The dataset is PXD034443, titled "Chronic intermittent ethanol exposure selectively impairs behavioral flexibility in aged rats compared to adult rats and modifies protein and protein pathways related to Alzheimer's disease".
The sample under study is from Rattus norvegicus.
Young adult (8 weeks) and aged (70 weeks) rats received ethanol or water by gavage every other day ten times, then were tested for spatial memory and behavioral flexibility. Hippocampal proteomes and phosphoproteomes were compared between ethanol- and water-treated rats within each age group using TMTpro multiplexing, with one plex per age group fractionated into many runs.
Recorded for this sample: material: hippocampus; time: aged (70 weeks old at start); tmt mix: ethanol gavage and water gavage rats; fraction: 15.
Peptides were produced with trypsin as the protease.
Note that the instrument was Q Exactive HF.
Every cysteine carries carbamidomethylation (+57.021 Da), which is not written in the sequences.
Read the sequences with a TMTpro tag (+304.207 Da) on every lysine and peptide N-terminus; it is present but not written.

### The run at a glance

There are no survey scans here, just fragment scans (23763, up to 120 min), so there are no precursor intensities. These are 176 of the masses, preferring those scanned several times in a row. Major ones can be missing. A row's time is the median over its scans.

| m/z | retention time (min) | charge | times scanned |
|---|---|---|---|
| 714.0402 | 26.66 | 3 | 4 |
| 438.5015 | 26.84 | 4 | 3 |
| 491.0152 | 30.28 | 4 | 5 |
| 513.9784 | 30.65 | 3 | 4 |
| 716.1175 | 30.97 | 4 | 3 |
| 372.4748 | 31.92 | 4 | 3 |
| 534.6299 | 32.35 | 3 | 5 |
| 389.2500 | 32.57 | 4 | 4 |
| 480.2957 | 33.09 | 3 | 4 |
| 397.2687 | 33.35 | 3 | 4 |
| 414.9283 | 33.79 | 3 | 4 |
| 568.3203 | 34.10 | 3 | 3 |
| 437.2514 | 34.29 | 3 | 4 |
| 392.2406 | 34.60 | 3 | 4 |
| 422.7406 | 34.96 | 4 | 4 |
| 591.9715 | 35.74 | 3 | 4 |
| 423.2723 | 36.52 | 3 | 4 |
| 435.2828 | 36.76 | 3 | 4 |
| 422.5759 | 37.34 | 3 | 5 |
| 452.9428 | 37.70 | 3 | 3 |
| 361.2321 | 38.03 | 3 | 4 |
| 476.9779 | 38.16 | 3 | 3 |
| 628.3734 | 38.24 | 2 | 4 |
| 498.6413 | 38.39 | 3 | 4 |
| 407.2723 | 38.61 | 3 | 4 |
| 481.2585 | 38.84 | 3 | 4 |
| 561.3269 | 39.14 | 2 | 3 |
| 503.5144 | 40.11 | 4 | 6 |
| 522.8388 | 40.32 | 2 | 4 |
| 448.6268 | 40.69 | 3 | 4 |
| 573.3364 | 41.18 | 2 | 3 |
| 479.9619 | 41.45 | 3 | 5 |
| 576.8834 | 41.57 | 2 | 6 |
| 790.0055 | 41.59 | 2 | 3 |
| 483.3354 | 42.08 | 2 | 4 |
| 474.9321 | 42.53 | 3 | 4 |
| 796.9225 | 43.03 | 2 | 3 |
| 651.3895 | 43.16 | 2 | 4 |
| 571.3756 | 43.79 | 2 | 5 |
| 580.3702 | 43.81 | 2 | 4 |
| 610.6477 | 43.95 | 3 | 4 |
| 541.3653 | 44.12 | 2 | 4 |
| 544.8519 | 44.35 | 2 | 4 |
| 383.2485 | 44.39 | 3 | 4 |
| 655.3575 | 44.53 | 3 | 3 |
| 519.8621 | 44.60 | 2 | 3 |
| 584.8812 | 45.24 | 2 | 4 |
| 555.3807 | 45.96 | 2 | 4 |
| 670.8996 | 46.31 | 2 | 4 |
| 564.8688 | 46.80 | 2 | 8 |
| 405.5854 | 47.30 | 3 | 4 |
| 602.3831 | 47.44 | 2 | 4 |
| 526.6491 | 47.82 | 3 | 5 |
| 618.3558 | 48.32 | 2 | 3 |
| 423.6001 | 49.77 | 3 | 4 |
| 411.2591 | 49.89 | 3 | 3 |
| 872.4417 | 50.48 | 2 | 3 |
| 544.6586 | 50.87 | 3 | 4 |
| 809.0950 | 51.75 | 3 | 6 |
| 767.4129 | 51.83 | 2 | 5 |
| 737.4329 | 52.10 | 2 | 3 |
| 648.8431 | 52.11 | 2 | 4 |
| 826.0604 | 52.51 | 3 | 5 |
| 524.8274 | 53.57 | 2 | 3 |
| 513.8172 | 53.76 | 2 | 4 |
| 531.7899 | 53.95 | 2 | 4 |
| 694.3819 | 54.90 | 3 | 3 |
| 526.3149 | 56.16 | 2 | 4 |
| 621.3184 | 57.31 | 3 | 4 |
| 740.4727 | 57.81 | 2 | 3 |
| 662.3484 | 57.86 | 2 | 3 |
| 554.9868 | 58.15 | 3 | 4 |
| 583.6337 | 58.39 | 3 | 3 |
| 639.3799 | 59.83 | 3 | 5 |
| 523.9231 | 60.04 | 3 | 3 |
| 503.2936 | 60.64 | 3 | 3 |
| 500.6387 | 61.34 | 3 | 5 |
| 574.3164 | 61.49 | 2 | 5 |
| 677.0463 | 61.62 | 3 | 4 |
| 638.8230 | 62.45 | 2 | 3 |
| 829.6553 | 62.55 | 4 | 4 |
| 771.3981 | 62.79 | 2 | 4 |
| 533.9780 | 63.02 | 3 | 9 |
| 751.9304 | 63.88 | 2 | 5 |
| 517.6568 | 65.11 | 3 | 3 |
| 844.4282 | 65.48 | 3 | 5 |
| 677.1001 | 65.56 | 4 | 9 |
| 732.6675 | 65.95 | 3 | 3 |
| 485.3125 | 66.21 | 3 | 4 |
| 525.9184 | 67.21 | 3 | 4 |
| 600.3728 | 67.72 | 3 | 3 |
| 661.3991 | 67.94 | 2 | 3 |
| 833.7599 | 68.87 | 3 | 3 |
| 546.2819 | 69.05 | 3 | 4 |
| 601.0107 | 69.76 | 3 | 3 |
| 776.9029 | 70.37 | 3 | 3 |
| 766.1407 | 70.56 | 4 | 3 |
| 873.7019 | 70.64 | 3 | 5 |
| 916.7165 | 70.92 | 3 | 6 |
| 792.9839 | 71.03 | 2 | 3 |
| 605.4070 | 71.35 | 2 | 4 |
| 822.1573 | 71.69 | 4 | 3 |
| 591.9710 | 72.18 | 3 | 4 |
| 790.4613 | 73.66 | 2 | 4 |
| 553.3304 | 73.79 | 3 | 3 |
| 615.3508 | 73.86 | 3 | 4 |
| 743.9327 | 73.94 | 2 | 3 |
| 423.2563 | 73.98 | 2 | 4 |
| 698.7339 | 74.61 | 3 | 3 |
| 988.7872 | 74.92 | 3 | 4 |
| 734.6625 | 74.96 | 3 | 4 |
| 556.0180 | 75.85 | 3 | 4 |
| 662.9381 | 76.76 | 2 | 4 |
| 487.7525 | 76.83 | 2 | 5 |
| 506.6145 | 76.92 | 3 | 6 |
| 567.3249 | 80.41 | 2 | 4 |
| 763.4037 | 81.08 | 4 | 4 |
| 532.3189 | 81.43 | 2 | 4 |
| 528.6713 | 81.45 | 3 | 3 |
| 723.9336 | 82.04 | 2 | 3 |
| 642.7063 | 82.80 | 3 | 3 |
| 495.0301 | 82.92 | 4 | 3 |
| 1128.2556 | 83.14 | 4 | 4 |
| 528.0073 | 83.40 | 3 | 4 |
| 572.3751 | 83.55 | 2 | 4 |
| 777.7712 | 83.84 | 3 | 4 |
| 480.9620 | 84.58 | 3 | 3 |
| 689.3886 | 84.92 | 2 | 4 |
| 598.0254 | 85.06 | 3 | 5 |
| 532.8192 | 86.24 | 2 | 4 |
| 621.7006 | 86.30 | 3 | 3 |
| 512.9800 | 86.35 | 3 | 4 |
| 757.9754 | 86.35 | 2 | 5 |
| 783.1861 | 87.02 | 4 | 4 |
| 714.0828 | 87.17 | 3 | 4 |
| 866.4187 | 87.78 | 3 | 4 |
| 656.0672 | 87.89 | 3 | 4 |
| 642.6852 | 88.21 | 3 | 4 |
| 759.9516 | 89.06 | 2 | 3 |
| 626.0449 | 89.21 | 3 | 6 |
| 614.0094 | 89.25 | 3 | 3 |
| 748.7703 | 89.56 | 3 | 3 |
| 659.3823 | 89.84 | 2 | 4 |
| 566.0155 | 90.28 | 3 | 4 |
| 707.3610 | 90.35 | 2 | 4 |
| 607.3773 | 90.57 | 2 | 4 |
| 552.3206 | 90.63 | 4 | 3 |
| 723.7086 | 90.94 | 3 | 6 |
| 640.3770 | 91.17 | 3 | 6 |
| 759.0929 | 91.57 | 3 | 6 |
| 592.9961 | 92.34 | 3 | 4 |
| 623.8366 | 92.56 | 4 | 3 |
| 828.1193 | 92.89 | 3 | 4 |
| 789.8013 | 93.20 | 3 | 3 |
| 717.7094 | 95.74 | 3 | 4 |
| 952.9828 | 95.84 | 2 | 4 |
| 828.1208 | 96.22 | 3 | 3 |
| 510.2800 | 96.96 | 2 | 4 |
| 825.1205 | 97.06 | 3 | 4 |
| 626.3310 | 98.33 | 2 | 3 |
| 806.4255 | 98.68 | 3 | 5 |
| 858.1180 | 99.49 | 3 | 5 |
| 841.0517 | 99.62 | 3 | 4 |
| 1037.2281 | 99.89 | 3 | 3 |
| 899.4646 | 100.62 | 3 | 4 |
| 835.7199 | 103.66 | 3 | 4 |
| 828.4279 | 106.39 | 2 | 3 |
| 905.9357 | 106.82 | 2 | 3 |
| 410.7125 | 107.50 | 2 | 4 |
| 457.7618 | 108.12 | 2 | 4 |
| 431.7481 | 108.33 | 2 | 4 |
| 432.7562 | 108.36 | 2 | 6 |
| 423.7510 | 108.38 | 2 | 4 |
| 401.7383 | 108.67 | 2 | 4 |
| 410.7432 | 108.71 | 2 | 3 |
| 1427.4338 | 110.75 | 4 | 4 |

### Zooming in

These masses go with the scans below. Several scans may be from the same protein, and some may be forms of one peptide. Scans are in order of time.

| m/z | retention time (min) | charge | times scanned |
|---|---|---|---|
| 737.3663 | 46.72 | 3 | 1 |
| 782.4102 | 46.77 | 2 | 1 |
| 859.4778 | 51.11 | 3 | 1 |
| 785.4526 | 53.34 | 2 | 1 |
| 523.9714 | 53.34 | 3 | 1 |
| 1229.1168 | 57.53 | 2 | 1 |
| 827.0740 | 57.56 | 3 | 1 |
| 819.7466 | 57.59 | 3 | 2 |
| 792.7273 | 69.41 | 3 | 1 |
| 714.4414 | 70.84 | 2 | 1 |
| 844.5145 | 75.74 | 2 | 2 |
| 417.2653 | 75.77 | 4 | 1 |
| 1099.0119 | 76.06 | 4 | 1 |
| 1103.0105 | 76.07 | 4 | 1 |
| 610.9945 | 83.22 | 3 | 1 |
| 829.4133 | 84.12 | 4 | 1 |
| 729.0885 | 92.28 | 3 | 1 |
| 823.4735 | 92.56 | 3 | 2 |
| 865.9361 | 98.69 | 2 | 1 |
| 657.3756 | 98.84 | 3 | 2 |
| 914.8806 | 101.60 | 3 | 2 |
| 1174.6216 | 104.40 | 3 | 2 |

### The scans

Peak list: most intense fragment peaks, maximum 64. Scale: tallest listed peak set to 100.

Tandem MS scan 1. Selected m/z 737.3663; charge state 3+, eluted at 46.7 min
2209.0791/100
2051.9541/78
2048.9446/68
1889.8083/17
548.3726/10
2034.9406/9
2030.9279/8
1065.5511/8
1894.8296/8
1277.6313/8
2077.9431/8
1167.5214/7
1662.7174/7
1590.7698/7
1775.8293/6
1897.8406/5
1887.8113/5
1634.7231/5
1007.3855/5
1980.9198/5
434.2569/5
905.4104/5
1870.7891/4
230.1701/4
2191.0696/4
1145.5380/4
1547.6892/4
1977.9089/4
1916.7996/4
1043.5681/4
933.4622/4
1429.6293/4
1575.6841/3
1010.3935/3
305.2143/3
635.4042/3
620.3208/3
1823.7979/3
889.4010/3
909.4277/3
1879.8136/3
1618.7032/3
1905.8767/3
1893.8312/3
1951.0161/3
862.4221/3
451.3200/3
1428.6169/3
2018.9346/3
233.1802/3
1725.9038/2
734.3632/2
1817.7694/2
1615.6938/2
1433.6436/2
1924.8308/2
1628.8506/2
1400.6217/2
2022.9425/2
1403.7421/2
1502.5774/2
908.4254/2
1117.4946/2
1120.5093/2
What each peak is: 451.3200 [y1]; 548.3726 [y2]; 635.4042 [y3]; 1043.5681 [y7]; 1277.6313 [y9]; 1590.7698 [y14]; 434.2569 [b1]; 620.3208 [b3]; 734.3632 [b5]; 862.4221 [b7]; 933.4622 [b8]; 1167.5214 [b10]; 1428.6169 [b13]; 1575.6841 [b14]; 1662.7174 [b15]; 1400.6217 [a13]; 1547.6892 [a14]; 1634.7231 [a15]; 305.2143 [whole tag]; 1429.6293 [b13 iso1]
Suggested sequence: EGEGGAGAPDSSSFSPK + a sodium ion in place of a proton (+21.982 Da) (site open) (uncertain, 40%) or another sequence or form (uncertain, 60%)
From: Microtubule-associated protein 1A (Map1a, P34926), if the peptide is right

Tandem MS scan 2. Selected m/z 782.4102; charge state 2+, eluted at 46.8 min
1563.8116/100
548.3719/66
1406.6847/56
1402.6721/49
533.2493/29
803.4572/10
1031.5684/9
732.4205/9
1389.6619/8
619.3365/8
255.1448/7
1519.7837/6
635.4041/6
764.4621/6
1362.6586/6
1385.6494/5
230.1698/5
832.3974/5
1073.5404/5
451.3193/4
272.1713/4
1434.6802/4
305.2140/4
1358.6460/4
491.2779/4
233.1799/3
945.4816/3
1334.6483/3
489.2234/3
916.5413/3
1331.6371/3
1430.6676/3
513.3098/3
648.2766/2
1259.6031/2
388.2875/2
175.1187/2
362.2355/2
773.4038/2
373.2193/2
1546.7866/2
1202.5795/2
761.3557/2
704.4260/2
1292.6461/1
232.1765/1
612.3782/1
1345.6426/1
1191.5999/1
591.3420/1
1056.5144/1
What each peak is: 175.1187 [y1]; 272.1713 [y2]; 373.2193 [y3]; 533.2493 [y4]; 648.2766 [y5]; 761.3557 [y6]; 832.3974 [y7]; 945.4816 [y8]; 1073.5404 [y9]; 1202.5795 [y10]; 362.2355 [b1]; 491.2779 [b2]; 619.3365 [b3]; 732.4205 [b4]; 803.4572 [b5]; 916.5413 [b6]; 1031.5684 [b7]; 1191.5999 [b8]; 1292.6461 [b9]; 255.1448 [y2-17]; 1056.5144 [y9-17]; 591.3420 [a3]; 704.4260 [a4]; 773.4038 [prec-18^2]; 1563.8116 [prec]; 305.2140 [whole tag]
Suggested sequence: GEQIALDCTPR (secure, 99%)
From: Basal cell adhesion molecule (Bcam, Q9ESS6)

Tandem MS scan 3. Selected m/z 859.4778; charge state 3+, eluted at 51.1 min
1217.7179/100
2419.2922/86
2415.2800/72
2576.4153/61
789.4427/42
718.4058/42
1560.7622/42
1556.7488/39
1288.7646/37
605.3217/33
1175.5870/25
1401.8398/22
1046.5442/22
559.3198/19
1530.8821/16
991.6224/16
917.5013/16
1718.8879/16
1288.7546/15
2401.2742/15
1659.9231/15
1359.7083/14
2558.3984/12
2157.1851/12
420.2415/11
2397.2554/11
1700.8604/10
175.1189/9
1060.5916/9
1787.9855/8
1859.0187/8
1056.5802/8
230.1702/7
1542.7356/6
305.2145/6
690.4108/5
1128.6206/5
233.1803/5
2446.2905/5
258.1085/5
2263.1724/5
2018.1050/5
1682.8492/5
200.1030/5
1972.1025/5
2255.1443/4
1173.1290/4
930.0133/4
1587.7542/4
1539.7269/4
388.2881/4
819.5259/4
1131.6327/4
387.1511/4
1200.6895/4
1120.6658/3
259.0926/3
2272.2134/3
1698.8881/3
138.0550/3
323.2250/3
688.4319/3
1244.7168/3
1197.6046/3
What each peak is: 175.1189 [y1]; 559.3198 [y5]; 991.6224 [y6]; 1120.6658 [y7]; 1217.7179 [y8]; 1288.7546 [y9]; 1401.8398 [y10]; 1530.8821 [y11]; 1659.9231 [y12]; 1787.9855 [y13]; 1859.0187 [y14]; 930.0133 [y14^2]; 1972.1025 [y15]; 2157.1851 [y17]; 420.2415 [b1]; 605.3217 [b3]; 718.4058 [b4]; 789.4427 [b5]; 917.5013 [b6]; 1046.5442 [b7]; 1175.5870 [b8]; 1359.7083 [b10]; 2018.1050 [b13]; 1200.6895 [y8-17]; 690.4108 [a4]; 2576.4153 [prec]; 200.1030 [internal AQ]; 258.1085 [internal QE]; 259.0926 [internal EE]; 387.1511 [internal QEE]; 305.2145 [whole tag]
Suggested sequence: DGQIAQEEIAPEKPSVTR (secure, 99%)
From: Apoptosis, caspase activation inhibitor (Predicted), isoform CRA_a (Aven, A6HP55)

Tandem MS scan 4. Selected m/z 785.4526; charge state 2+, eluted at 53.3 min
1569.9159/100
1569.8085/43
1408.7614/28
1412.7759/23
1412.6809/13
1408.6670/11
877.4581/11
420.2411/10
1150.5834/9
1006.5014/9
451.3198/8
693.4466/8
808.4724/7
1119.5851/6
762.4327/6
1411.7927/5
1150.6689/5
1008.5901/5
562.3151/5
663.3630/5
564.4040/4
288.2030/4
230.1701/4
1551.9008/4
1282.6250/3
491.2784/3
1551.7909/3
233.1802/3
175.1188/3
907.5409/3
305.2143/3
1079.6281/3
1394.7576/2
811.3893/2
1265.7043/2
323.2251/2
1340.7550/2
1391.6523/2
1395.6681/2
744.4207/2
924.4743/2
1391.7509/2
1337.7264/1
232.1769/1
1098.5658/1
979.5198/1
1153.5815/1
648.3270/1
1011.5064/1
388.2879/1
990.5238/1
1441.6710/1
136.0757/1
What each peak is: 451.3198 [y1]; 564.4040 [y2]; 693.4466 [y3]; 808.4724 [y4]; 907.5409 [y5]; 1008.5901 [y6]; 1079.6281 [y7]; 1150.6689 [y8]; 420.2411 [b1]; 491.2784 [b2]; 562.3151 [b3]; 663.3630 [b4]; 762.4327 [b5]; 877.4581 [b6]; 1006.5014 [b7]; 1119.5851 [b8]; 744.4207 [b5-18]; 305.2143 [whole tag]
Suggested sequence: N(+0.98)AATVDELK (secure, 99%)
From: SH3-containing GRB2-like protein 3-interacting protein 1 (Sgip1, P0DJJ3)

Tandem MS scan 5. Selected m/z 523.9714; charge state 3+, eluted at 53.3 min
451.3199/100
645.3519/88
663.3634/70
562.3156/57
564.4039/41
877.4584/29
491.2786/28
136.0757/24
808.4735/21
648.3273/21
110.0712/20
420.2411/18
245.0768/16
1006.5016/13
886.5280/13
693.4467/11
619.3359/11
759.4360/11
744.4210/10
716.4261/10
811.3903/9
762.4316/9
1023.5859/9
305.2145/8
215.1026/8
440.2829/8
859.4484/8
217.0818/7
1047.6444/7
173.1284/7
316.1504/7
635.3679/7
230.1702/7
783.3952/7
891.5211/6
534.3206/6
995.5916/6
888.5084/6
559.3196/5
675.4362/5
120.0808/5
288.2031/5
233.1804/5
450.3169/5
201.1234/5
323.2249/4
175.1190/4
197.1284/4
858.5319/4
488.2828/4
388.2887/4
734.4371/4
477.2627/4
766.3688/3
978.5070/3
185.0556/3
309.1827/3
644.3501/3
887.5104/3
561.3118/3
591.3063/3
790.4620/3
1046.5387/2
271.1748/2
Same neutral mass as scan 4, at another charge and at about the same time. Shared peaks include scan 4's b4, b5, b6, b7, y1, y2, y3 and y4.
What each peak is: 451.3199 [y1]; 564.4039 [y2]; 693.4467 [y3]; 808.4735 [y4]; 420.2411 [b1]; 491.2786 [b2]; 562.3156 [b3]; 663.3634 [b4]; 762.4316 [b5]; 877.4584 [b6]; 1006.5016 [b7]; 675.4362 [y3-18]; 790.4620 [y4-18]; 645.3519 [b4-18]; 744.4210 [b5-18]; 859.4484 [b6-18]; 534.3206 [a3]; 635.3679 [a4]; 734.4371 [a5]; 978.5070 [a7]; 173.1284 [internal TV-28]; 201.1234 [internal TV]; 215.1026 [internal VD]; 217.0818 [internal DE-28]; 245.0768 [internal DE]; 316.1504 [internal TVD]; 305.2145 [whole tag]
Suggested sequence: N(+0.98)AATVDELK (secure, 99%)
From: SH3-containing GRB2-like protein 3-interacting protein 1 (Sgip1, P0DJJ3)

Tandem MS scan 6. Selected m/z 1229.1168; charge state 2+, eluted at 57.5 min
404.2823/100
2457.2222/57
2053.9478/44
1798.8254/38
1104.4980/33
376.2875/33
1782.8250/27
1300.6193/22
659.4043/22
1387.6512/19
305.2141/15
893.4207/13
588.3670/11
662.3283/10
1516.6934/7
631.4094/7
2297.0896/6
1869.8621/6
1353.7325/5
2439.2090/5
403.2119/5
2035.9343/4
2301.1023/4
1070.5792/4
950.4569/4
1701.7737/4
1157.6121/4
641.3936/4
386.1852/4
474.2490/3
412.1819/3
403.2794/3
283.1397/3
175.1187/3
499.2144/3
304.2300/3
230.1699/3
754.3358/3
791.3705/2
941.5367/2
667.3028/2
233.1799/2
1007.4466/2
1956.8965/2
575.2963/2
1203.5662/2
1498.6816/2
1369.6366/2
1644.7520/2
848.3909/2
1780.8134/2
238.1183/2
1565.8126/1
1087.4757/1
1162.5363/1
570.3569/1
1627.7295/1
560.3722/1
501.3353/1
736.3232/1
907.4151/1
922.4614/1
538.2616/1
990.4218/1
What each peak is: 175.1187 [y1]; 403.2119 [y3]; 474.2490 [y4]; 575.2963 [y5]; 662.3283 [y6]; 791.3705 [y7]; 1007.4466 [y9]; 1104.4980 [y10]; 1203.5662 [y11]; 1300.6193 [y12]; 1387.6512 [y13]; 1516.6934 [y14]; 1644.7520 [y15]; 1701.7737 [y16]; 1798.8254 [y17]; 1869.8621 [y18]; 1956.8965 [y19]; 2053.9478 [y20]; 404.2823 [b1]; 501.3353 [b2]; 588.3670 [b3]; 659.4043 [b4]; 941.5367 [b7]; 1070.5792 [b8]; 1157.6121 [b9]; 1353.7325 [b11]; 1565.8126 [b13]; 386.1852 [y3-17]; 990.4218 [y9-17]; 1087.4757 [y10-17]; 1369.6366 [y13-18]; 1498.6816 [y14-18]; 1627.7295 [y15-17]; 1780.8134 [y17-18]; 2035.9343 [y20-18]; 570.3569 [b3-18]; 641.3936 [b4-18]; 376.2875 [a1]; 560.3722 [a3]; 631.4094 [a4]; 2457.2222 [prec]; 283.1397 [internal PGQ]; 412.1819 [internal PGQE]; 499.2144 [internal PGQES]; 538.2616 [internal PSAPGQ]; 305.2141 [whole tag]
Suggested sequence: VPSAPGQESPVPDTESTAPMR (secure, 99%)
From: Microtubule-associated protein 1A (Map1a, P34926)

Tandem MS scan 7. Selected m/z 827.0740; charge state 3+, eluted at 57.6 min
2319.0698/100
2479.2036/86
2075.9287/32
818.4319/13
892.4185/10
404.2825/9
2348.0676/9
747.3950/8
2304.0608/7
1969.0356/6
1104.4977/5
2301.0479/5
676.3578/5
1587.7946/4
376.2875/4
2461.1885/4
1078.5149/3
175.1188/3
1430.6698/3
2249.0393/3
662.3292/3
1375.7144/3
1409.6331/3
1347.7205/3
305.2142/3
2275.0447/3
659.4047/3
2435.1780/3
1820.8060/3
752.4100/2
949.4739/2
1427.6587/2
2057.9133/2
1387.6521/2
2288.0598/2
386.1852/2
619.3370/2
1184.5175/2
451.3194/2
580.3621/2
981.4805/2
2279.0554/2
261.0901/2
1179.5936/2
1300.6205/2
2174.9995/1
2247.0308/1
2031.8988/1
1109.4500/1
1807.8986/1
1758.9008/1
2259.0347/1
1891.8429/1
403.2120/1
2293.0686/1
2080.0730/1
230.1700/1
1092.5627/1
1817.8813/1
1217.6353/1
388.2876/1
Compared with scan 6, the neutral mass is about 21.98 Da heavier. The peaks in common include that scan's b1, b4, y1, y3, y6, y10, y12 and y13. Moved by the same mass: that scan's b8 to 1092.5627, b9 to 1179.5936, b11 to 1375.7144, b13 to 1587.7946, y17 to 1820.8060.
What each peak is: 175.1188 [y1]; 403.2120 [y3]; 662.3292 [y6]; 892.4185 [y8]; 1104.4977 [y10]; 1300.6205 [y12]; 1387.6521 [y13]; 1820.8060 [y17]; 1891.8429 [y18]; 2075.9287 [y20]; 404.2825 [b1]; 659.4047 [b4]; 1092.5627 [b8]; 1179.5936 [b9]; 1375.7144 [b11]; 1587.7946 [b13]; 1817.8813 [b15]; 386.1852 [y3-17]; 2057.9133 [y20-18]; 2288.0598 [b20-17]; 376.2875 [a1]; 1347.7205 [a11]; 2479.2036 [prec]; 305.2142 [whole tag]
Suggested sequence: VPSAPGQESPVPDTESTAPMR plus a sodium ion in place of a proton (+21.982 Da), site not determined (probable, 90%)
From: Microtubule-associated protein 1A (Map1a, P34926)

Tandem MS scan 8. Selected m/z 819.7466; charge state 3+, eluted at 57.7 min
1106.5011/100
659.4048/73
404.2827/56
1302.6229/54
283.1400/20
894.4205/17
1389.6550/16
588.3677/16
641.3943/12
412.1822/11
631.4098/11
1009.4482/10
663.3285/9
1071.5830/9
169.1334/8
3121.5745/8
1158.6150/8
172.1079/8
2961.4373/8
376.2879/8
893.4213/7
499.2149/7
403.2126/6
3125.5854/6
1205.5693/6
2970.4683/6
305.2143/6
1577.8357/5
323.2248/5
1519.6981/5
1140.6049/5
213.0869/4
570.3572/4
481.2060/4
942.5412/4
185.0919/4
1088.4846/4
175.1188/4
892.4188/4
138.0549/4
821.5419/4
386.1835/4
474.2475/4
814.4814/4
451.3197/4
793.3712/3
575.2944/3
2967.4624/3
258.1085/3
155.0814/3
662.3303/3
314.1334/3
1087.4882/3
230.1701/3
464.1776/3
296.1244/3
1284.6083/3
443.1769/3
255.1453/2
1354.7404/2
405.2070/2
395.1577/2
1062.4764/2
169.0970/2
Same neutral mass as scan 6, at another charge and at about the same time. The peaks in common include that scan's b1, b3, b4, y1, y3, y4, y5 and y6.
What each peak is: 175.1188 [y1]; 403.2126 [y3]; 474.2475 [y4]; 575.2944 [y5]; 662.3303 [y6]; 892.4188 [y8]; 404.2827 [b1]; 588.3677 [b3]; 659.4048 [b4]; 386.1835 [y3-17]; 570.3572 [b3-18]; 641.3943 [b4-18]; 376.2879 [a1]; 631.4098 [a4]; 283.1400 [internal PGQ]; 296.1244 [internal ESP-18]; 314.1334 [internal ESP]; 412.1822 [internal PGQE]; 443.1769 [internal PDTE]; 499.2149 [internal PGQES]; 305.2143 [whole tag]
Suggested sequence: VPSAPGQESPVPDTESTAPMR (probable, 90%)
From: Microtubule-associated protein 1A (Map1a, P34926)

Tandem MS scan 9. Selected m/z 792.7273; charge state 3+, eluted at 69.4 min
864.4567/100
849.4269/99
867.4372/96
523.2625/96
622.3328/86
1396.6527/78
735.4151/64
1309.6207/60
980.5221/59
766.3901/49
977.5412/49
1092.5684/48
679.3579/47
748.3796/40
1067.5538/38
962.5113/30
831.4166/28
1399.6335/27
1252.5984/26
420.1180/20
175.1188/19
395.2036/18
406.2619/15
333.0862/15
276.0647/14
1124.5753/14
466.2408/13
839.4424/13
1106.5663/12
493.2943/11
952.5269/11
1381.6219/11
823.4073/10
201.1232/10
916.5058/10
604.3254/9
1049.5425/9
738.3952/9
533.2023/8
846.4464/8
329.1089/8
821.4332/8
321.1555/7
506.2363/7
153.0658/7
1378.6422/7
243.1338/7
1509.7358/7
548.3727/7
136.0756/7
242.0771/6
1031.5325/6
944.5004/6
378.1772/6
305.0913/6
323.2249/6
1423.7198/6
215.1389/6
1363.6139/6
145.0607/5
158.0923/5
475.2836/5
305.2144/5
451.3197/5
What each peak is: 175.1188 [y1]; 395.2036 [y3]; 466.2408 [y4]; 523.2625 [y5]; 735.4151 [y7]; 864.4567 [y8]; 977.5412 [y9]; 1092.5684 [y10]; 1252.5984 [y11]; 1309.6207 [y12]; 1396.6527 [y13]; 1509.7358 [y14]; 406.2619 [b1]; 493.2943 [b2]; 622.3328 [b3]; 679.3579 [b4]; 766.3901 [b5]; 867.4372 [b6]; 980.5221 [b7]; 1067.5538 [b8]; 1124.5753 [b9]; 1399.6335 [b11]; 158.0923 [y1-17]; 321.1555 [y2-17]; 378.1772 [y3-17]; 506.2363 [y5-17]; 846.4464 [y8-18]; 1378.6422 [y13-18]; 475.2836 [b2-18]; 604.3254 [b3-18]; 748.3796 [b5-18]; 962.5113 [b7-18]; 1049.5425 [b8-18]; 1106.5663 [b9-18]; 1381.6219 [b11-18]; 738.3952 [a5]; 839.4424 [a6]; 952.5269 [a7]; 145.0607 [internal GS]; 201.1232 [internal LS]; 215.1389 [internal TL]; 243.1338 [internal IE]; 276.0647 [internal CD]; 305.0913 [internal SGC]; 333.0862 [internal GCD]; 420.1180 [internal SGCD]; 136.0756 [Y immonium]; 305.2144 [whole tag]
Suggested sequence: TSEGSTLSGCDIELVGAGYR (secure, 99%)
From: SH3-containing GRB2-like protein 3-interacting protein 1 (Sgip1, P0DJJ3)

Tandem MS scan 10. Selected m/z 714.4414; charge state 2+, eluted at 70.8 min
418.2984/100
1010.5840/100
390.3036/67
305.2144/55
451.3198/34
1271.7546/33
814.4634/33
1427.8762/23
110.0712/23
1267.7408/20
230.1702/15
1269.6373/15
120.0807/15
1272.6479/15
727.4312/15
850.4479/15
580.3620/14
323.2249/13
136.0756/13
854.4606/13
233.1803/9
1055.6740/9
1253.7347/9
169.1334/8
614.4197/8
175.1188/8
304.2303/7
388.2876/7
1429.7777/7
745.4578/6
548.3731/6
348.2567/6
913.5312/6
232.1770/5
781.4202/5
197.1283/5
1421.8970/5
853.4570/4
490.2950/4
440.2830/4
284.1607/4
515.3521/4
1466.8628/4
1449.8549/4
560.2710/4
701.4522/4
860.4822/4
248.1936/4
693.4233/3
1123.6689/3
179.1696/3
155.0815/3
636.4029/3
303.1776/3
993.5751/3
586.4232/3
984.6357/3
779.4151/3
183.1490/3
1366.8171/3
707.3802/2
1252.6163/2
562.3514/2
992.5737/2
What each peak is: 451.3198 [y1]; 580.3620 [y2]; 727.4312 [y3]; 814.4634 [y4]; 913.5312 [y5]; 1010.5840 [y6]; 418.2984 [b1]; 515.3521 [b2]; 614.4197 [b3]; 701.4522 [b4]; 562.3514 [y2-18]; 992.5737 [y6-18]; 390.3036 [a1]; 586.4232 [a3]; 1427.8762 [prec]; 169.1334 [internal PV-28]; 197.1283 [internal PV]; 284.1607 [internal PVS]; 560.2710 [internal PVSFE]; 120.0807 [F immonium]; 305.2144 [whole tag]
Suggested sequence: IPVSFEK (secure, 99%)
From: Apolipoprotein D (Apod, P23593)

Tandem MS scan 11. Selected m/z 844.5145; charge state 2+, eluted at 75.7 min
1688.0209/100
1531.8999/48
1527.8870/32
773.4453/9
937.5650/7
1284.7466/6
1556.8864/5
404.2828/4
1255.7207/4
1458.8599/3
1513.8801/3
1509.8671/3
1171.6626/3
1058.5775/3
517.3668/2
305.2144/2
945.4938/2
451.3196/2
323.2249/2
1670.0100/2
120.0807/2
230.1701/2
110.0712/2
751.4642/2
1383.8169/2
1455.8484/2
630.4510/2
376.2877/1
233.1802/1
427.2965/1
What each peak is: 451.3196 [y1]; 751.4642 [y5]; 945.4938 [y7]; 1058.5775 [y8]; 1171.6626 [y9]; 1284.7466 [y10]; 404.2828 [b1]; 517.3668 [b2]; 630.4510 [b3]; 937.5650 [b6]; 376.2877 [a1]; 1688.0209 [prec]; 305.2144 [whole tag]
Suggested sequence: VIILGDSGVGK + a sodium ion in place of a proton (+21.982 Da) (site open) (uncertain, 40%) or another sequence or form (uncertain, 60%)
From: Ras-related protein Rab-7a (Rab7a, P09527), if the peptide is right

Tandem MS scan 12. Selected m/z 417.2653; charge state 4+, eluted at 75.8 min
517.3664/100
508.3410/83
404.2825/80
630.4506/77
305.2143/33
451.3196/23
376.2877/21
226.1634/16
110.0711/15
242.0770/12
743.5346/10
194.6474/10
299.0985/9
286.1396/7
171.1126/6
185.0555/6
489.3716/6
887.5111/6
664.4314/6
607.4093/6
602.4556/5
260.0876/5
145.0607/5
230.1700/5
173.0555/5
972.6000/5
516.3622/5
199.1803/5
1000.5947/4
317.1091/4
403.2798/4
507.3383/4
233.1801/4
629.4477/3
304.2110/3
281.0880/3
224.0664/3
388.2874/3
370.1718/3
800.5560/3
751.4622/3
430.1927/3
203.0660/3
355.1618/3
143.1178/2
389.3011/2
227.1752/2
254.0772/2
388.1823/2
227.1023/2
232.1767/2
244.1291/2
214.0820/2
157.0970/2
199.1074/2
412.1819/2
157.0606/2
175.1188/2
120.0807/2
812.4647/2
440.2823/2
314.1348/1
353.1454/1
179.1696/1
What each peak is: 451.3196 [y1]; 226.1634 [y1^2]; 508.3410 [y2]; 607.4093 [y3]; 304.2110 [y3^2]; 664.4314 [y4]; 751.4622 [y5]; 404.2825 [b1]; 517.3664 [b2]; 630.4506 [b3]; 743.5346 [b4]; 800.5560 [b5]; 376.2877 [a1]; 489.3716 [a2]; 602.4556 [a3]; 143.1178 [internal LG-28]; 145.0607 [internal SG]; 157.0970 [internal GV]; 171.1126 [internal LG]; 173.0555 [internal GD]; 185.0555 [internal DS-18]; 199.1803 [internal II-28]; 203.0660 [internal DS]; 227.1752 [internal II]; 242.0770 [internal GDS-18]; 244.1291 [internal SGV]; 260.0876 [internal GDS]; 286.1396 [internal LGD]; 317.1091 [internal GDSG]; 305.2143 [whole tag]
Suggested sequence: VIILGDSGVGK (secure, 99%)
From: Ras-related protein Rab-7a (Rab7a, P09527)

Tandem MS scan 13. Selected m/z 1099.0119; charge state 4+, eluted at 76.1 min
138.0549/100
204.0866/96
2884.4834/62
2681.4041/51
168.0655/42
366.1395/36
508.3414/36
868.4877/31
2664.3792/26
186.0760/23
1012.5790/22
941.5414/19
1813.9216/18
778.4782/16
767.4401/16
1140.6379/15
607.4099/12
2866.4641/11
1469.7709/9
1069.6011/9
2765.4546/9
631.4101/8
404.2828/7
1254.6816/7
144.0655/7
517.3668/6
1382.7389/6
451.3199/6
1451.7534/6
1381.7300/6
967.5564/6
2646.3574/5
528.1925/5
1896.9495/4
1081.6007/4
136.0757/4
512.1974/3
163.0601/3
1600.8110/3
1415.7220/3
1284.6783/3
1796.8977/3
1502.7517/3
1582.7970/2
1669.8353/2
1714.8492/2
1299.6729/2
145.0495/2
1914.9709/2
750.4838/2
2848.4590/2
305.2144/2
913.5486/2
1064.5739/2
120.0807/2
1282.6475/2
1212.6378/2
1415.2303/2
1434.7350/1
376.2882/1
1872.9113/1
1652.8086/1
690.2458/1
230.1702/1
What each peak is: 451.3199 [y1]; 508.3414 [y2]; 607.4099 [y3]; 767.4401 [y4]; 868.4877 [y5]; 967.5564 [y6]; 1081.6007 [y7]; 1212.6378 [y8]; 1299.6729 [y9]; 1669.8353 [y13]; 404.2828 [b1]; 517.3668 [b2]; 631.4101 [b3]; 778.4782 [b4]; 941.5414 [b5]; 1012.5790 [b6]; 1069.6011 [b7]; 1140.6379 [b8]; 1254.6816 [b9]; 1382.7389 [b10]; 1469.7709 [b11]; 1600.8110 [b12]; 1714.8492 [b13]; 1813.9216 [b14]; 1914.9709 [b15]; 1064.5739 [y7-17]; 1282.6475 [y9-17]; 1652.8086 [y13-17]; 1451.7534 [b11-18]; 1582.7970 [b12-18]; 1796.8977 [b14-17]; 1896.9495 [b15-18]; 376.2882 [a1]; 750.4838 [a4]; 913.5486 [a5]; 138.0549 [ox HexNAc fragment]; 144.0655 [ox HexNAc fragment]; 168.0655 [ox HexNAc-2H2O]; 186.0760 [ox HexNAc-H2O]; 204.0866 [ox HexNAc]; 366.1395 [ox HexHexNAc]; 512.1974 [ox HexHexNAcFuc]; 528.1925 [ox Hex2HexNAc]; 2681.4041 [Y0]; 2884.4834 [Y1]; 120.0807 [F immonium]; 136.0757 [Y immonium]; 305.2144 [whole tag]
Suggested sequence: VINFYAGANQSMNVTCVGK with an N-glycan of about 1712 Da, composition not settled (probable, 90%)
From: Sodium/potassium-transporting ATPase subunit beta-2 (Atp1b2, P13638)

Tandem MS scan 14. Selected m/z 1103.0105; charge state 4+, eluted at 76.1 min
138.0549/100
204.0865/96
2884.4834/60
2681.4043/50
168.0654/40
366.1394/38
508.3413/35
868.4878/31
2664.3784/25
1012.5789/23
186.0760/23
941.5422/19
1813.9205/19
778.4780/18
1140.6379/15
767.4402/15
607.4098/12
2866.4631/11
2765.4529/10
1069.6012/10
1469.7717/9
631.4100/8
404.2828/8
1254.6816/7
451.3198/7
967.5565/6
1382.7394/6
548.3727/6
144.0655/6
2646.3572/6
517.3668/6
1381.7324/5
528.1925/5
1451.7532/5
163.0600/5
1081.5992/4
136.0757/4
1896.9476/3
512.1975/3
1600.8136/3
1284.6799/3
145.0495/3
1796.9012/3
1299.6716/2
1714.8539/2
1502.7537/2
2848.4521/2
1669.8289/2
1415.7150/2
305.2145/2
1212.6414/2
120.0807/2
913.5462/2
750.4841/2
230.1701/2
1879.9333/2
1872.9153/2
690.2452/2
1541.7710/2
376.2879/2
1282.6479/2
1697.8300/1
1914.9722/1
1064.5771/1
What each peak is: 451.3198 [y1]; 508.3413 [y2]; 607.4098 [y3]; 767.4402 [y4]; 868.4878 [y5]; 967.5565 [y6]; 1081.5992 [y7]; 1212.6414 [y8]; 1299.6716 [y9]; 1541.7710 [y11]; 1669.8289 [y13]; 404.2828 [b1]; 517.3668 [b2]; 631.4100 [b3]; 778.4780 [b4]; 941.5422 [b5]; 1012.5789 [b6]; 1069.6012 [b7]; 1140.6379 [b8]; 1254.6816 [b9]; 1382.7394 [b10]; 1469.7717 [b11]; 1600.8136 [b12]; 1714.8539 [b13]; 1813.9205 [b14]; 1914.9722 [b15]; 1064.5771 [y7-17]; 1282.6479 [y9-17]; 1451.7532 [b11-18]; 1697.8300 [b13-17]; 1796.9012 [b14-17]; 1896.9476 [b15-18]; 376.2879 [a1]; 750.4841 [a4]; 913.5462 [a5]; 138.0549 [ox HexNAc fragment]; 144.0655 [ox HexNAc fragment]; 168.0654 [ox HexNAc-2H2O]; 186.0760 [ox HexNAc-H2O]; 204.0865 [ox HexNAc]; 366.1394 [ox HexHexNAc]; 512.1975 [ox HexHexNAcFuc]; 528.1925 [ox Hex2HexNAc]; 2681.4043 [Y0]; 2884.4834 [Y1]; 120.0807 [F immonium]; 136.0757 [Y immonium]; 305.2145 [whole tag]
Suggested sequence: VINFYAGANQSMNVTCVGK with an N-glycan of composition HexNAc3Hex6Fuc1 (+1727.613 Da) (unlocalised) (probable, 90%)
From: Sodium/potassium-transporting ATPase subunit beta-2 (Atp1b2, P13638)

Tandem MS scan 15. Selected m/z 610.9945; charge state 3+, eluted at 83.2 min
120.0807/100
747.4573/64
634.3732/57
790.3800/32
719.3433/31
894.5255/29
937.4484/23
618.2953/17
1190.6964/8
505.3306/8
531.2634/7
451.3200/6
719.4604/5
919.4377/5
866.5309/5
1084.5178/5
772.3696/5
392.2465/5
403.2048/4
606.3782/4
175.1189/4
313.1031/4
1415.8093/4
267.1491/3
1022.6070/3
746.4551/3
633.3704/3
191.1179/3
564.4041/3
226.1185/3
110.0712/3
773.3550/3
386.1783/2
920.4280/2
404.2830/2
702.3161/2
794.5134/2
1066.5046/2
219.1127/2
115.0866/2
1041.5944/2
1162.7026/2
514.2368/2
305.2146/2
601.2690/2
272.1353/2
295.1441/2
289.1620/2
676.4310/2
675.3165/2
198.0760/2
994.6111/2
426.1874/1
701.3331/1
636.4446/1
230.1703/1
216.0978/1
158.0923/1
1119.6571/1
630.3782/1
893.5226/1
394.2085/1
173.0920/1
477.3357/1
What each peak is: 175.1189 [y1]; 289.1620 [y2]; 403.2048 [y3]; 531.2634 [y4]; 618.2953 [y5]; 719.3433 [y6]; 790.3800 [y7]; 937.4484 [y8]; 1084.5178 [y9]; 392.2465 [b1]; 505.3306 [b2]; 634.3732 [b3]; 747.4573 [b4]; 894.5255 [b5]; 1041.5944 [b6]; 158.0923 [y1-17]; 272.1353 [y2-17]; 386.1783 [y3-17]; 514.2368 [y4-17]; 601.2690 [y5-17]; 701.3331 [y6-18]; 702.3161 [y6-17]; 772.3696 [y7-18]; 773.3550 [y7-17]; 919.4377 [y8-18]; 920.4280 [y8-17]; 1066.5046 [y9-18]; 477.3357 [a2]; 606.3782 [a3]; 719.4604 [a4]; 866.5309 [a5]; 173.0920 [internal AT]; 191.1179 [internal FA-28]; 216.0978 [internal SQ]; 219.1127 [internal FA]; 267.1491 [internal FF-28]; 295.1441 [internal FF]; 120.0807 [F immonium]; 305.2146 [whole tag]
Suggested sequence: SLELFFATSQNNR (secure, 99%)
From: Ras-specific guanine nucleotide-releasing factor 2 (Rasgrf2, Q99JE4)

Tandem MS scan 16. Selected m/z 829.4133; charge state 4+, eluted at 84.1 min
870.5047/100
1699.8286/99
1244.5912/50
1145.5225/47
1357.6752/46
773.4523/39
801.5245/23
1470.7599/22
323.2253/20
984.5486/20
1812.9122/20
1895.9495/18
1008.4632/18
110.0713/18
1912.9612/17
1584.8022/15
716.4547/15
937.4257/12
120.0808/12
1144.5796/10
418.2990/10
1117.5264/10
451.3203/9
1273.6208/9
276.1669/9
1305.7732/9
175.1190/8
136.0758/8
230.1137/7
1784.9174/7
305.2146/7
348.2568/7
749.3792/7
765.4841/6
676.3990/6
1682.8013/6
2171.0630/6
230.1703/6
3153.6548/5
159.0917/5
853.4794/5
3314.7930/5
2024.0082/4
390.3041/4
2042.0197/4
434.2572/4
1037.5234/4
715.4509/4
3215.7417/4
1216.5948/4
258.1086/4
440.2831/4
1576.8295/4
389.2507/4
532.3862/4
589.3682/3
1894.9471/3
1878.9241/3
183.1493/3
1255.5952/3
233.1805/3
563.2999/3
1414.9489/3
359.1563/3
What each peak is: 175.1190 [y1]; 276.1669 [y2]; 389.2507 [y3]; 589.3682 [y5]; 676.3990 [y6]; 773.4523 [y7]; 870.5047 [y8]; 984.5486 [y9]; 1144.5796 [y10]; 1273.6208 [y11]; 434.2572 [b1]; 563.2999 [b2]; 937.4257 [b5]; 1008.4632 [b6]; 1145.5225 [b7]; 1244.5912 [b8]; 1357.6752 [b9]; 1470.7599 [b10]; 1584.8022 [b11]; 1699.8286 [b12]; 1812.9122 [b13]; 2042.0197 [b15]; 2171.0630 [b16]; 853.4794 [y8-17]; 1682.8013 [b12-17]; 1895.9495 [b14-18]; 2024.0082 [b15-18]; 1117.5264 [a7]; 1216.5948 [a8]; 1784.9174 [a13]; 230.1137 [internal TQ]; 258.1086 [internal QE]; 359.1563 [internal TQE]; 110.0713 [H immonium]; 305.2146 [whole tag]
Suggested sequence: EEMQDAHVILNDITQECNPPSSLITR (secure, 99%)
From: Integrin-linked kinase-associated serine/threonine phosphatase 2C (Ilkap, Q9Z1Z6)

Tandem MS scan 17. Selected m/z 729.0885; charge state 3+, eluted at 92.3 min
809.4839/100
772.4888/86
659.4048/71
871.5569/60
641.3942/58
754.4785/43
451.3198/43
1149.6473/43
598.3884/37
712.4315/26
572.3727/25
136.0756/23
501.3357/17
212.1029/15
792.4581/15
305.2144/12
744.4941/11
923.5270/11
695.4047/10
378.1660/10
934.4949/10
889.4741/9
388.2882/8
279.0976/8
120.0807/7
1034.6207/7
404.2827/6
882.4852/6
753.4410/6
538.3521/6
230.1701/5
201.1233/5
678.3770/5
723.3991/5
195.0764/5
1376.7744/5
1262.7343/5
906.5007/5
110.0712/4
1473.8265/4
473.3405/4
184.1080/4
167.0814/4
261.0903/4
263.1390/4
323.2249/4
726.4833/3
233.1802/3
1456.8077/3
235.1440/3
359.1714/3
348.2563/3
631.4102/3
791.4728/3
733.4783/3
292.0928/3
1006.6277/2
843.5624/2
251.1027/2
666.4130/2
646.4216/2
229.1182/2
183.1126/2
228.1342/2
What each peak is: 451.3198 [y1]; 598.3884 [y2]; 712.4315 [y3]; 809.4839 [y4]; 923.5270 [y5]; 501.3357 [b2]; 572.3727 [b3]; 659.4048 [b4]; 772.4888 [b5]; 871.5569 [b6]; 1034.6207 [b7]; 1149.6473 [b8]; 1262.7343 [b9]; 1376.7744 [b10]; 1473.8265 [b11]; 695.4047 [y3-17]; 791.4728 [y4-18]; 792.4581 [y4-17]; 906.5007 [y5-17]; 641.3942 [b4-18]; 754.4785 [b5-18]; 1456.8077 [b11-17]; 473.3405 [a2]; 631.4102 [a4]; 744.4941 [a5]; 843.5624 [a6]; 1006.6277 [a7]; 183.1126 [internal SI-18]; 184.1080 [internal NP-28]; 201.1233 [internal SI]; 212.1029 [internal NP]; 228.1342 [internal LN]; 229.1182 [internal DL]; 235.1440 [internal VY-28]; 251.1027 [internal YD-28]; 263.1390 [internal VY]; 279.0976 [internal YD]; 359.1714 [internal PNF]; 378.1660 [internal VYD]; 120.0807 [F immonium]; 136.0756 [Y immonium]; 305.2144 [whole tag]
Suggested sequence: PVASIVYDLNPNFK (secure, 98%)
From: Asparagine--tRNA ligase, cytoplasmic (Nars1, F1LPV0)

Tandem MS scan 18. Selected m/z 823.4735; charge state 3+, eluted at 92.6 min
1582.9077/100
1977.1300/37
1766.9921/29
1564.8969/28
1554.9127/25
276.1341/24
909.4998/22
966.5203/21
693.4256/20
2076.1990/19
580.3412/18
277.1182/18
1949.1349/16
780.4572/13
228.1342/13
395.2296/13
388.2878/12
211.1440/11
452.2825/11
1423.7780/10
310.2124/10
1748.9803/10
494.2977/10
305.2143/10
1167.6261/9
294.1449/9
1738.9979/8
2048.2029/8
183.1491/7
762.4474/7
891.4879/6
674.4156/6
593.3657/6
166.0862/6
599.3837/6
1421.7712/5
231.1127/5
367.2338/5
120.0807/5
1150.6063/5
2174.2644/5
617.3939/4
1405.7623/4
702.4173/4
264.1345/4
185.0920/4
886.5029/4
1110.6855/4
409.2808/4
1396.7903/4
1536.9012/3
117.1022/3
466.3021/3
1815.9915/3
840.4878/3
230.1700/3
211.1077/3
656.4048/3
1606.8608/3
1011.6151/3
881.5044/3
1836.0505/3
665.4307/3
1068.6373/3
What each peak is: 166.0862 [y1]; 294.1449 [y2]; 702.4173 [y6]; 886.5029 [y8]; 452.2825 [b1]; 580.3412 [b2]; 693.4256 [b3]; 780.4572 [b4]; 909.4998 [b5]; 966.5203 [b6]; 1150.6063 [b8]; 1582.9077 [b9]; 840.4878 [b10^2]; 1766.9921 [b11]; 1977.1300 [b13]; 2076.1990 [b14]; 276.1341 [y2-18]; 277.1182 [y2-17]; 762.4474 [b4-18]; 891.4879 [b5-18]; 1564.8969 [b9-18]; 1748.9803 [b11-18]; 665.4307 [a3]; 881.5044 [a5]; 1554.9127 [a9]; 1738.9979 [a11]; 1949.1349 [a13]; 2048.2029 [a14]; 183.1491 [internal PL-28]; 185.0920 [internal PS]; 211.1440 [internal PL]; 228.1342 [internal VQ]; 310.2124 [internal PLV]; 395.2296 [internal PSPL]; 409.2808 [internal PLVV]; 494.2977 [internal PSPLV]; 593.3657 [internal PSPLVV]; 599.3837 [internal PSK-18]; 617.3939 [internal PSK]; 674.4156 [internal GPSK]; 120.0807 [F immonium]; 305.2143 [whole tag]
Suggested sequence: FQLSEGPSKPSPLVVQF (secure, 99%)
From: SH3-containing GRB2-like protein 3-interacting protein 1 (Sgip1, P0DJJ3)

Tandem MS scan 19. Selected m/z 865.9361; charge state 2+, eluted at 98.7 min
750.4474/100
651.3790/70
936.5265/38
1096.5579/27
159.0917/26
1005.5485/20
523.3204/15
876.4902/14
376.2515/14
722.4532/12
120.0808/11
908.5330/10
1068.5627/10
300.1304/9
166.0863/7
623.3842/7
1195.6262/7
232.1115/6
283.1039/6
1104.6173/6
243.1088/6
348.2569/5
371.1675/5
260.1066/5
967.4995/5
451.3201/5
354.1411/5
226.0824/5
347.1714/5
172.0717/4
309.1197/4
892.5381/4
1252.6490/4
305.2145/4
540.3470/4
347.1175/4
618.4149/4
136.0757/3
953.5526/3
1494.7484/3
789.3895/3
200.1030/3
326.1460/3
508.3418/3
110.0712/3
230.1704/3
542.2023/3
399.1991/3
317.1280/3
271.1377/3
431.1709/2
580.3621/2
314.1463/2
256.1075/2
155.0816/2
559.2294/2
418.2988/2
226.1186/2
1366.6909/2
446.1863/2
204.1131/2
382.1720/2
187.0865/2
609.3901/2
What each peak is: 166.0863 [y1]; 376.2515 [b1]; 523.3204 [b2]; 651.3790 [b3]; 750.4474 [b4]; 936.5265 [b5]; 1096.5579 [b6]; 1195.6262 [b7]; 1252.6490 [b8]; 1366.6909 [b9]; 1494.7484 [b10]; 347.1714 [y3-18]; 348.2569 [a1]; 623.3842 [a3]; 722.4532 [a4]; 908.5330 [a5]; 1068.5627 [a6]; 172.0717 [internal GN]; 200.1030 [internal QA]; 232.1115 [internal CV-28]; 243.1088 [internal NQ]; 260.1066 [internal CV]; 271.1377 [internal VGN]; 300.1304 [internal GNQ]; 314.1463 [internal NQA]; 317.1280 [internal CVG]; 347.1175 [internal WC]; 371.1675 [internal GNQA]; 399.1991 [internal VGNQ]; 431.1709 [internal CVGN]; 446.1863 [internal VWC]; 120.0808 [F immonium]; 159.0917 [W immonium]; 305.2145 [whole tag]
Suggested sequence: AFQVWCVGNQAF (secure, 99%)
From: Very-long-chain 3-oxoacyl-CoA reductase (Hsd17b12, Q6P7R8)

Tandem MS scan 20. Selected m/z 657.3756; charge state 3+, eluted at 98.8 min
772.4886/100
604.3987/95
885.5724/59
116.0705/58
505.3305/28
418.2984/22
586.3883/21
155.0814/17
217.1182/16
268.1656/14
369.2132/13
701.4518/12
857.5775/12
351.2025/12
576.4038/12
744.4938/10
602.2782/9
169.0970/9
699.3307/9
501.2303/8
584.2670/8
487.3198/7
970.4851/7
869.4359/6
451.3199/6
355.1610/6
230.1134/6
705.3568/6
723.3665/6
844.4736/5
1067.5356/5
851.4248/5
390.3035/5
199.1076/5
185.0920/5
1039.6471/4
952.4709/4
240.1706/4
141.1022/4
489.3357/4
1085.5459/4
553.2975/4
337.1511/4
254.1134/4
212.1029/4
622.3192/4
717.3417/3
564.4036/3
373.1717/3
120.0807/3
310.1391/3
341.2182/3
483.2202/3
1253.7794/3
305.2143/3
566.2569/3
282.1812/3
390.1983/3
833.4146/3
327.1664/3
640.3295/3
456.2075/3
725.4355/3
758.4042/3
What each peak is: 116.0705 [y1]; 217.1182 [y2]; 717.3417 [y7]; 1085.5459 [y11]; 418.2984 [b1]; 505.3305 [b2]; 604.3987 [b3]; 701.4518 [b4]; 772.4886 [b5]; 885.5724 [b6]; 1039.6471 [b8]; 1253.7794 [b10]; 199.1076 [y2-18]; 327.1664 [y3-18]; 602.2782 [y6-18]; 699.3307 [y7-18]; 970.4851 [y10-18]; 1067.5356 [y11-18]; 487.3198 [b2-18]; 586.3883 [b3-18]; 390.3035 [a1]; 576.4038 [a3]; 744.4938 [a5]; 857.5775 [a6]; 141.1022 [internal PA-28]; 155.0814 [internal PG]; 169.0970 [internal PA]; 185.0920 [internal PS]; 212.1029 [internal TQ-18]; 230.1134 [internal TQ]; 268.1656 [internal VPA]; 282.1812 [internal PAL]; 369.2132 [internal PGLT]; 373.1717 [internal TPSS]; 501.2303 [internal PSSTQ]; 553.2975 [internal PGLTPS]; 305.2143 [whole tag]
Suggested sequence: ISVPALPGLTPSSTQTP (secure, 99%)
From: N-acyl-aromatic-L-amino acid amidohydrolase (carboxylate-forming) (Acy3, Q5M876)

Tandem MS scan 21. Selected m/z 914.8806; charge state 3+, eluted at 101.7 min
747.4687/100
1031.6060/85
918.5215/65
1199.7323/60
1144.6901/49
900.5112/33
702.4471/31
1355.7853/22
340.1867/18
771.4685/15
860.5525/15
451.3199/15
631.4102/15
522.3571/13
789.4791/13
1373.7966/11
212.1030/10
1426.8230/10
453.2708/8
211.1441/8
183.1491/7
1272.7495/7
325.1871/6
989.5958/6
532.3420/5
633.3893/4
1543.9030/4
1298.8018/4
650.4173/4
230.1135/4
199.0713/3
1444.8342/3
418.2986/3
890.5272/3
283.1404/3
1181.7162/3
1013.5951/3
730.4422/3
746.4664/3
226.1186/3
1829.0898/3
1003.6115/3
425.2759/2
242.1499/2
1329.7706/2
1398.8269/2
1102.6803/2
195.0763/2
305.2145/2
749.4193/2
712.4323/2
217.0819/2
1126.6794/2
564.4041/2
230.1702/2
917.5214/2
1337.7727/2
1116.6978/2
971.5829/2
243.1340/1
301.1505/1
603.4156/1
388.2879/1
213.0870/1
What each peak is: 451.3199 [y1]; 522.3571 [y2]; 650.4173 [y3]; 747.4687 [y4]; 860.5525 [y5]; 989.5958 [y6]; 1102.6803 [y7]; 1199.7323 [y8]; 1298.8018 [y9]; 418.2986 [b1]; 532.3420 [b2]; 631.4102 [b3]; 702.4471 [b4]; 789.4791 [b5]; 918.5215 [b6]; 1031.6060 [b7]; 1144.6901 [b8]; 1272.7495 [b9]; 1373.7966 [b10]; 1444.8342 [b11]; 1543.9030 [b12]; 633.3893 [y3-17]; 730.4422 [y4-17]; 971.5829 [y6-18]; 1181.7162 [y8-18]; 771.4685 [b5-18]; 900.5112 [b6-18]; 1013.5951 [b7-18]; 1126.6794 [b8-18]; 1355.7853 [b10-18]; 1426.8230 [b11-18]; 603.4156 [a3]; 890.5272 [a6]; 1003.6115 [a7]; 1116.6978 [a8]; 183.1491 [internal PL-28]; 199.0713 [internal SE-18]; 211.1441 [internal PL]; 212.1030 [internal QT-18]; 217.0819 [internal SE]; 226.1186 [internal PQ]; 230.1135 [internal QT]; 242.1499 [internal IQ]; 243.1340 [internal EL]; 283.1404 [internal QTA-18]; 301.1505 [internal QTA]; 340.1867 [internal PLE]; 453.2708 [internal PLEL]; 305.2145 [whole tag]
Suggested sequence: LNVASELIQTAVPLELPQAK (secure, 99%)
From: Apoptosis, caspase activation inhibitor (Predicted), isoform CRA_a (Aven, A6HP55)

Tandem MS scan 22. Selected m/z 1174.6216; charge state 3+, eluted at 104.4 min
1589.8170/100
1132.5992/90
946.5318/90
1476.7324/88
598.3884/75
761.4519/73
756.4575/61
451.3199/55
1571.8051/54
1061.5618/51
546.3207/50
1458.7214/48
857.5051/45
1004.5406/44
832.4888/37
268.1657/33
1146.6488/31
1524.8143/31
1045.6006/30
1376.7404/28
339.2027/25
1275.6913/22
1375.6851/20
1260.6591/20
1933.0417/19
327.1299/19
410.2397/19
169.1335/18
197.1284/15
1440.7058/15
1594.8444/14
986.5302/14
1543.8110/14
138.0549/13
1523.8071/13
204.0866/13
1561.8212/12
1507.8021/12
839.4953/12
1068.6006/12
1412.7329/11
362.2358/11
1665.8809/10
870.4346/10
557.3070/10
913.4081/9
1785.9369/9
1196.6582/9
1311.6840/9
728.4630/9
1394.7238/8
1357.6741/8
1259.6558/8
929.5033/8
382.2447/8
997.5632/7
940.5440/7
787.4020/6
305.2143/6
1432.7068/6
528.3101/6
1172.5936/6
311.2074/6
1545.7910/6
What each peak is: 451.3199 [y1]; 598.3884 [y2]; 761.4519 [y3]; 832.4888 [y4]; 946.5318 [y5]; 1045.6006 [y6]; 1146.6488 [y7]; 1275.6913 [y8]; 1376.7404 [y9]; 1523.8071 [y10]; 1594.8444 [y11]; 1665.8809 [y12]; 1933.0417 [y15]; 1259.6558 [y21^2]; 362.2358 [b1]; 546.3207 [b3]; 756.4575 [b5]; 857.5051 [b6]; 1004.5406 [b7]; 1061.5618 [b8]; 1132.5992 [b9]; 1260.6591 [b10]; 1375.6851 [b11]; 1476.7324 [b12]; 1589.8170 [b13]; 1785.9369 [b15]; 929.5033 [y5-17]; 528.3101 [b3-18]; 839.4953 [b6-18]; 940.5440 [b7-64]; 986.5302 [b7-18]; 997.5632 [b8-64]; 1068.6006 [b9-64]; 1196.6582 [b10-64]; 1311.6840 [b11-64]; 1357.6741 [b11-18]; 1412.7329 [b12-64]; 1458.7214 [b12-18]; 1571.8051 [b13-18]; 728.4630 [a5]; 1561.8212 [a13]; 169.1335 [internal PV-28]; 197.1284 [internal PV]; 268.1657 [internal PVA]; 339.2027 [internal PVAA]; 410.2397 [internal PVAAA]; 557.3070 [internal PVAAAF]; 305.2143 [whole tag]
Suggested sequence: GPSPLTM(+15.99)GAQDTLPVAAAFTETVNAYFK (secure, 99%)
From: SH3-containing GRB2-like protein 3-interacting protein 1 (Sgip1, P0DJJ3)

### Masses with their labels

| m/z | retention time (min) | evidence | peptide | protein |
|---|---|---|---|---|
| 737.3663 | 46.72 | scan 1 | EGEGGAGAPDSSSFSPK + a sodium ion in place of a proton (+21.982 Da) (site open) (only a guess) | Map1a, if the peptide is right |
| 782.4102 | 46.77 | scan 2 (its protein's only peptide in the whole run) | GEQIALDCTPR | Bcam (rests on one peptide) |
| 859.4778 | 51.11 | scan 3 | DGQIAQEEIAPEKPSVTR | Aven |
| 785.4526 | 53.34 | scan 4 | N(+0.98)AATVDELK | Sgip1 |
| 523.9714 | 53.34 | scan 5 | N(+0.98)AATVDELK | Sgip1 |
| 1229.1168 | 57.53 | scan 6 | VPSAPGQESPVPDTESTAPMR | Map1a |
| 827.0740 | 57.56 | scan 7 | VPSAPGQESPVPDTESTAPMR with a sodium ion in place of a proton (+21.982 Da) (unlocalised) | Map1a |
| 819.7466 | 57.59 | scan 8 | VPSAPGQESPVPDTESTAPMR | Map1a |
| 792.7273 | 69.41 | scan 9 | TSEGSTLSGCDIELVGAGYR | Sgip1 |
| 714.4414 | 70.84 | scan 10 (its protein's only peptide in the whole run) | IPVSFEK | Apod (rests on one peptide) |
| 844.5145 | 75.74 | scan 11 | VIILGDSGVGK plus a sodium ion in place of a proton (+21.982 Da), site not determined (only a guess) | Rab7a, if the peptide is right |
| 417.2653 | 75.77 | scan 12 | VIILGDSGVGK | Rab7a |
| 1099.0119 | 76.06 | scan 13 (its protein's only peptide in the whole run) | VINFYAGANQSMNVTCVGK plus an N-glycan near 1712 Da; its composition is open | Atp1b2 (rests on one peptide) |
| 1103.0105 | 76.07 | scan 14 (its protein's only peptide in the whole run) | VINFYAGANQSMNVTCVGK, carrying an N-glycan of composition HexNAc3Hex6Fuc1 (+1727.613 Da) at an undetermined site | Atp1b2 (rests on one peptide) |
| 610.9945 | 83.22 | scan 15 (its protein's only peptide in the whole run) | SLELFFATSQNNR | Rasgrf2 (rests on one peptide) |
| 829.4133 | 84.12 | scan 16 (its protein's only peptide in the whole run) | EEMQDAHVILNDITQECNPPSSLITR | Ilkap (rests on one peptide) |
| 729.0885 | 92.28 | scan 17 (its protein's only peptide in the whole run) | PVASIVYDLNPNFK | Nars1 (rests on one peptide) |
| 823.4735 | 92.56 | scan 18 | FQLSEGPSKPSPLVVQF | Sgip1 |
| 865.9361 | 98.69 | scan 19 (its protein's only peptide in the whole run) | AFQVWCVGNQAF | Hsd17b12 (rests on one peptide) |
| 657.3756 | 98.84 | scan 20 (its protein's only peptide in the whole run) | ISVPALPGLTPSSTQTP | Acy3 (rests on one peptide) |
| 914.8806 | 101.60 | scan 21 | LNVASELIQTAVPLELPQAK | Aven |
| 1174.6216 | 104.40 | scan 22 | GPSPLTM(+15.99)GAQDTLPVAAAFTETVNAYFK | Sgip1 |

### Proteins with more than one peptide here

- Scans 3 and 21: 2 peptides of Apoptosis, caspase activation inhibitor (Predicted), isoform CRA_a (Aven, A6HP55). These scans cover residues 184-203 and 296-313 of its 342 residues.
- Scans 4, 5, 9, 18 and 22: 4 peptides of SH3-containing GRB2-like protein 3-interacting protein 1 (Sgip1, P0DJJ3). These scans cover residues 132-140, 547-574 and 774-810 of its 827 residues.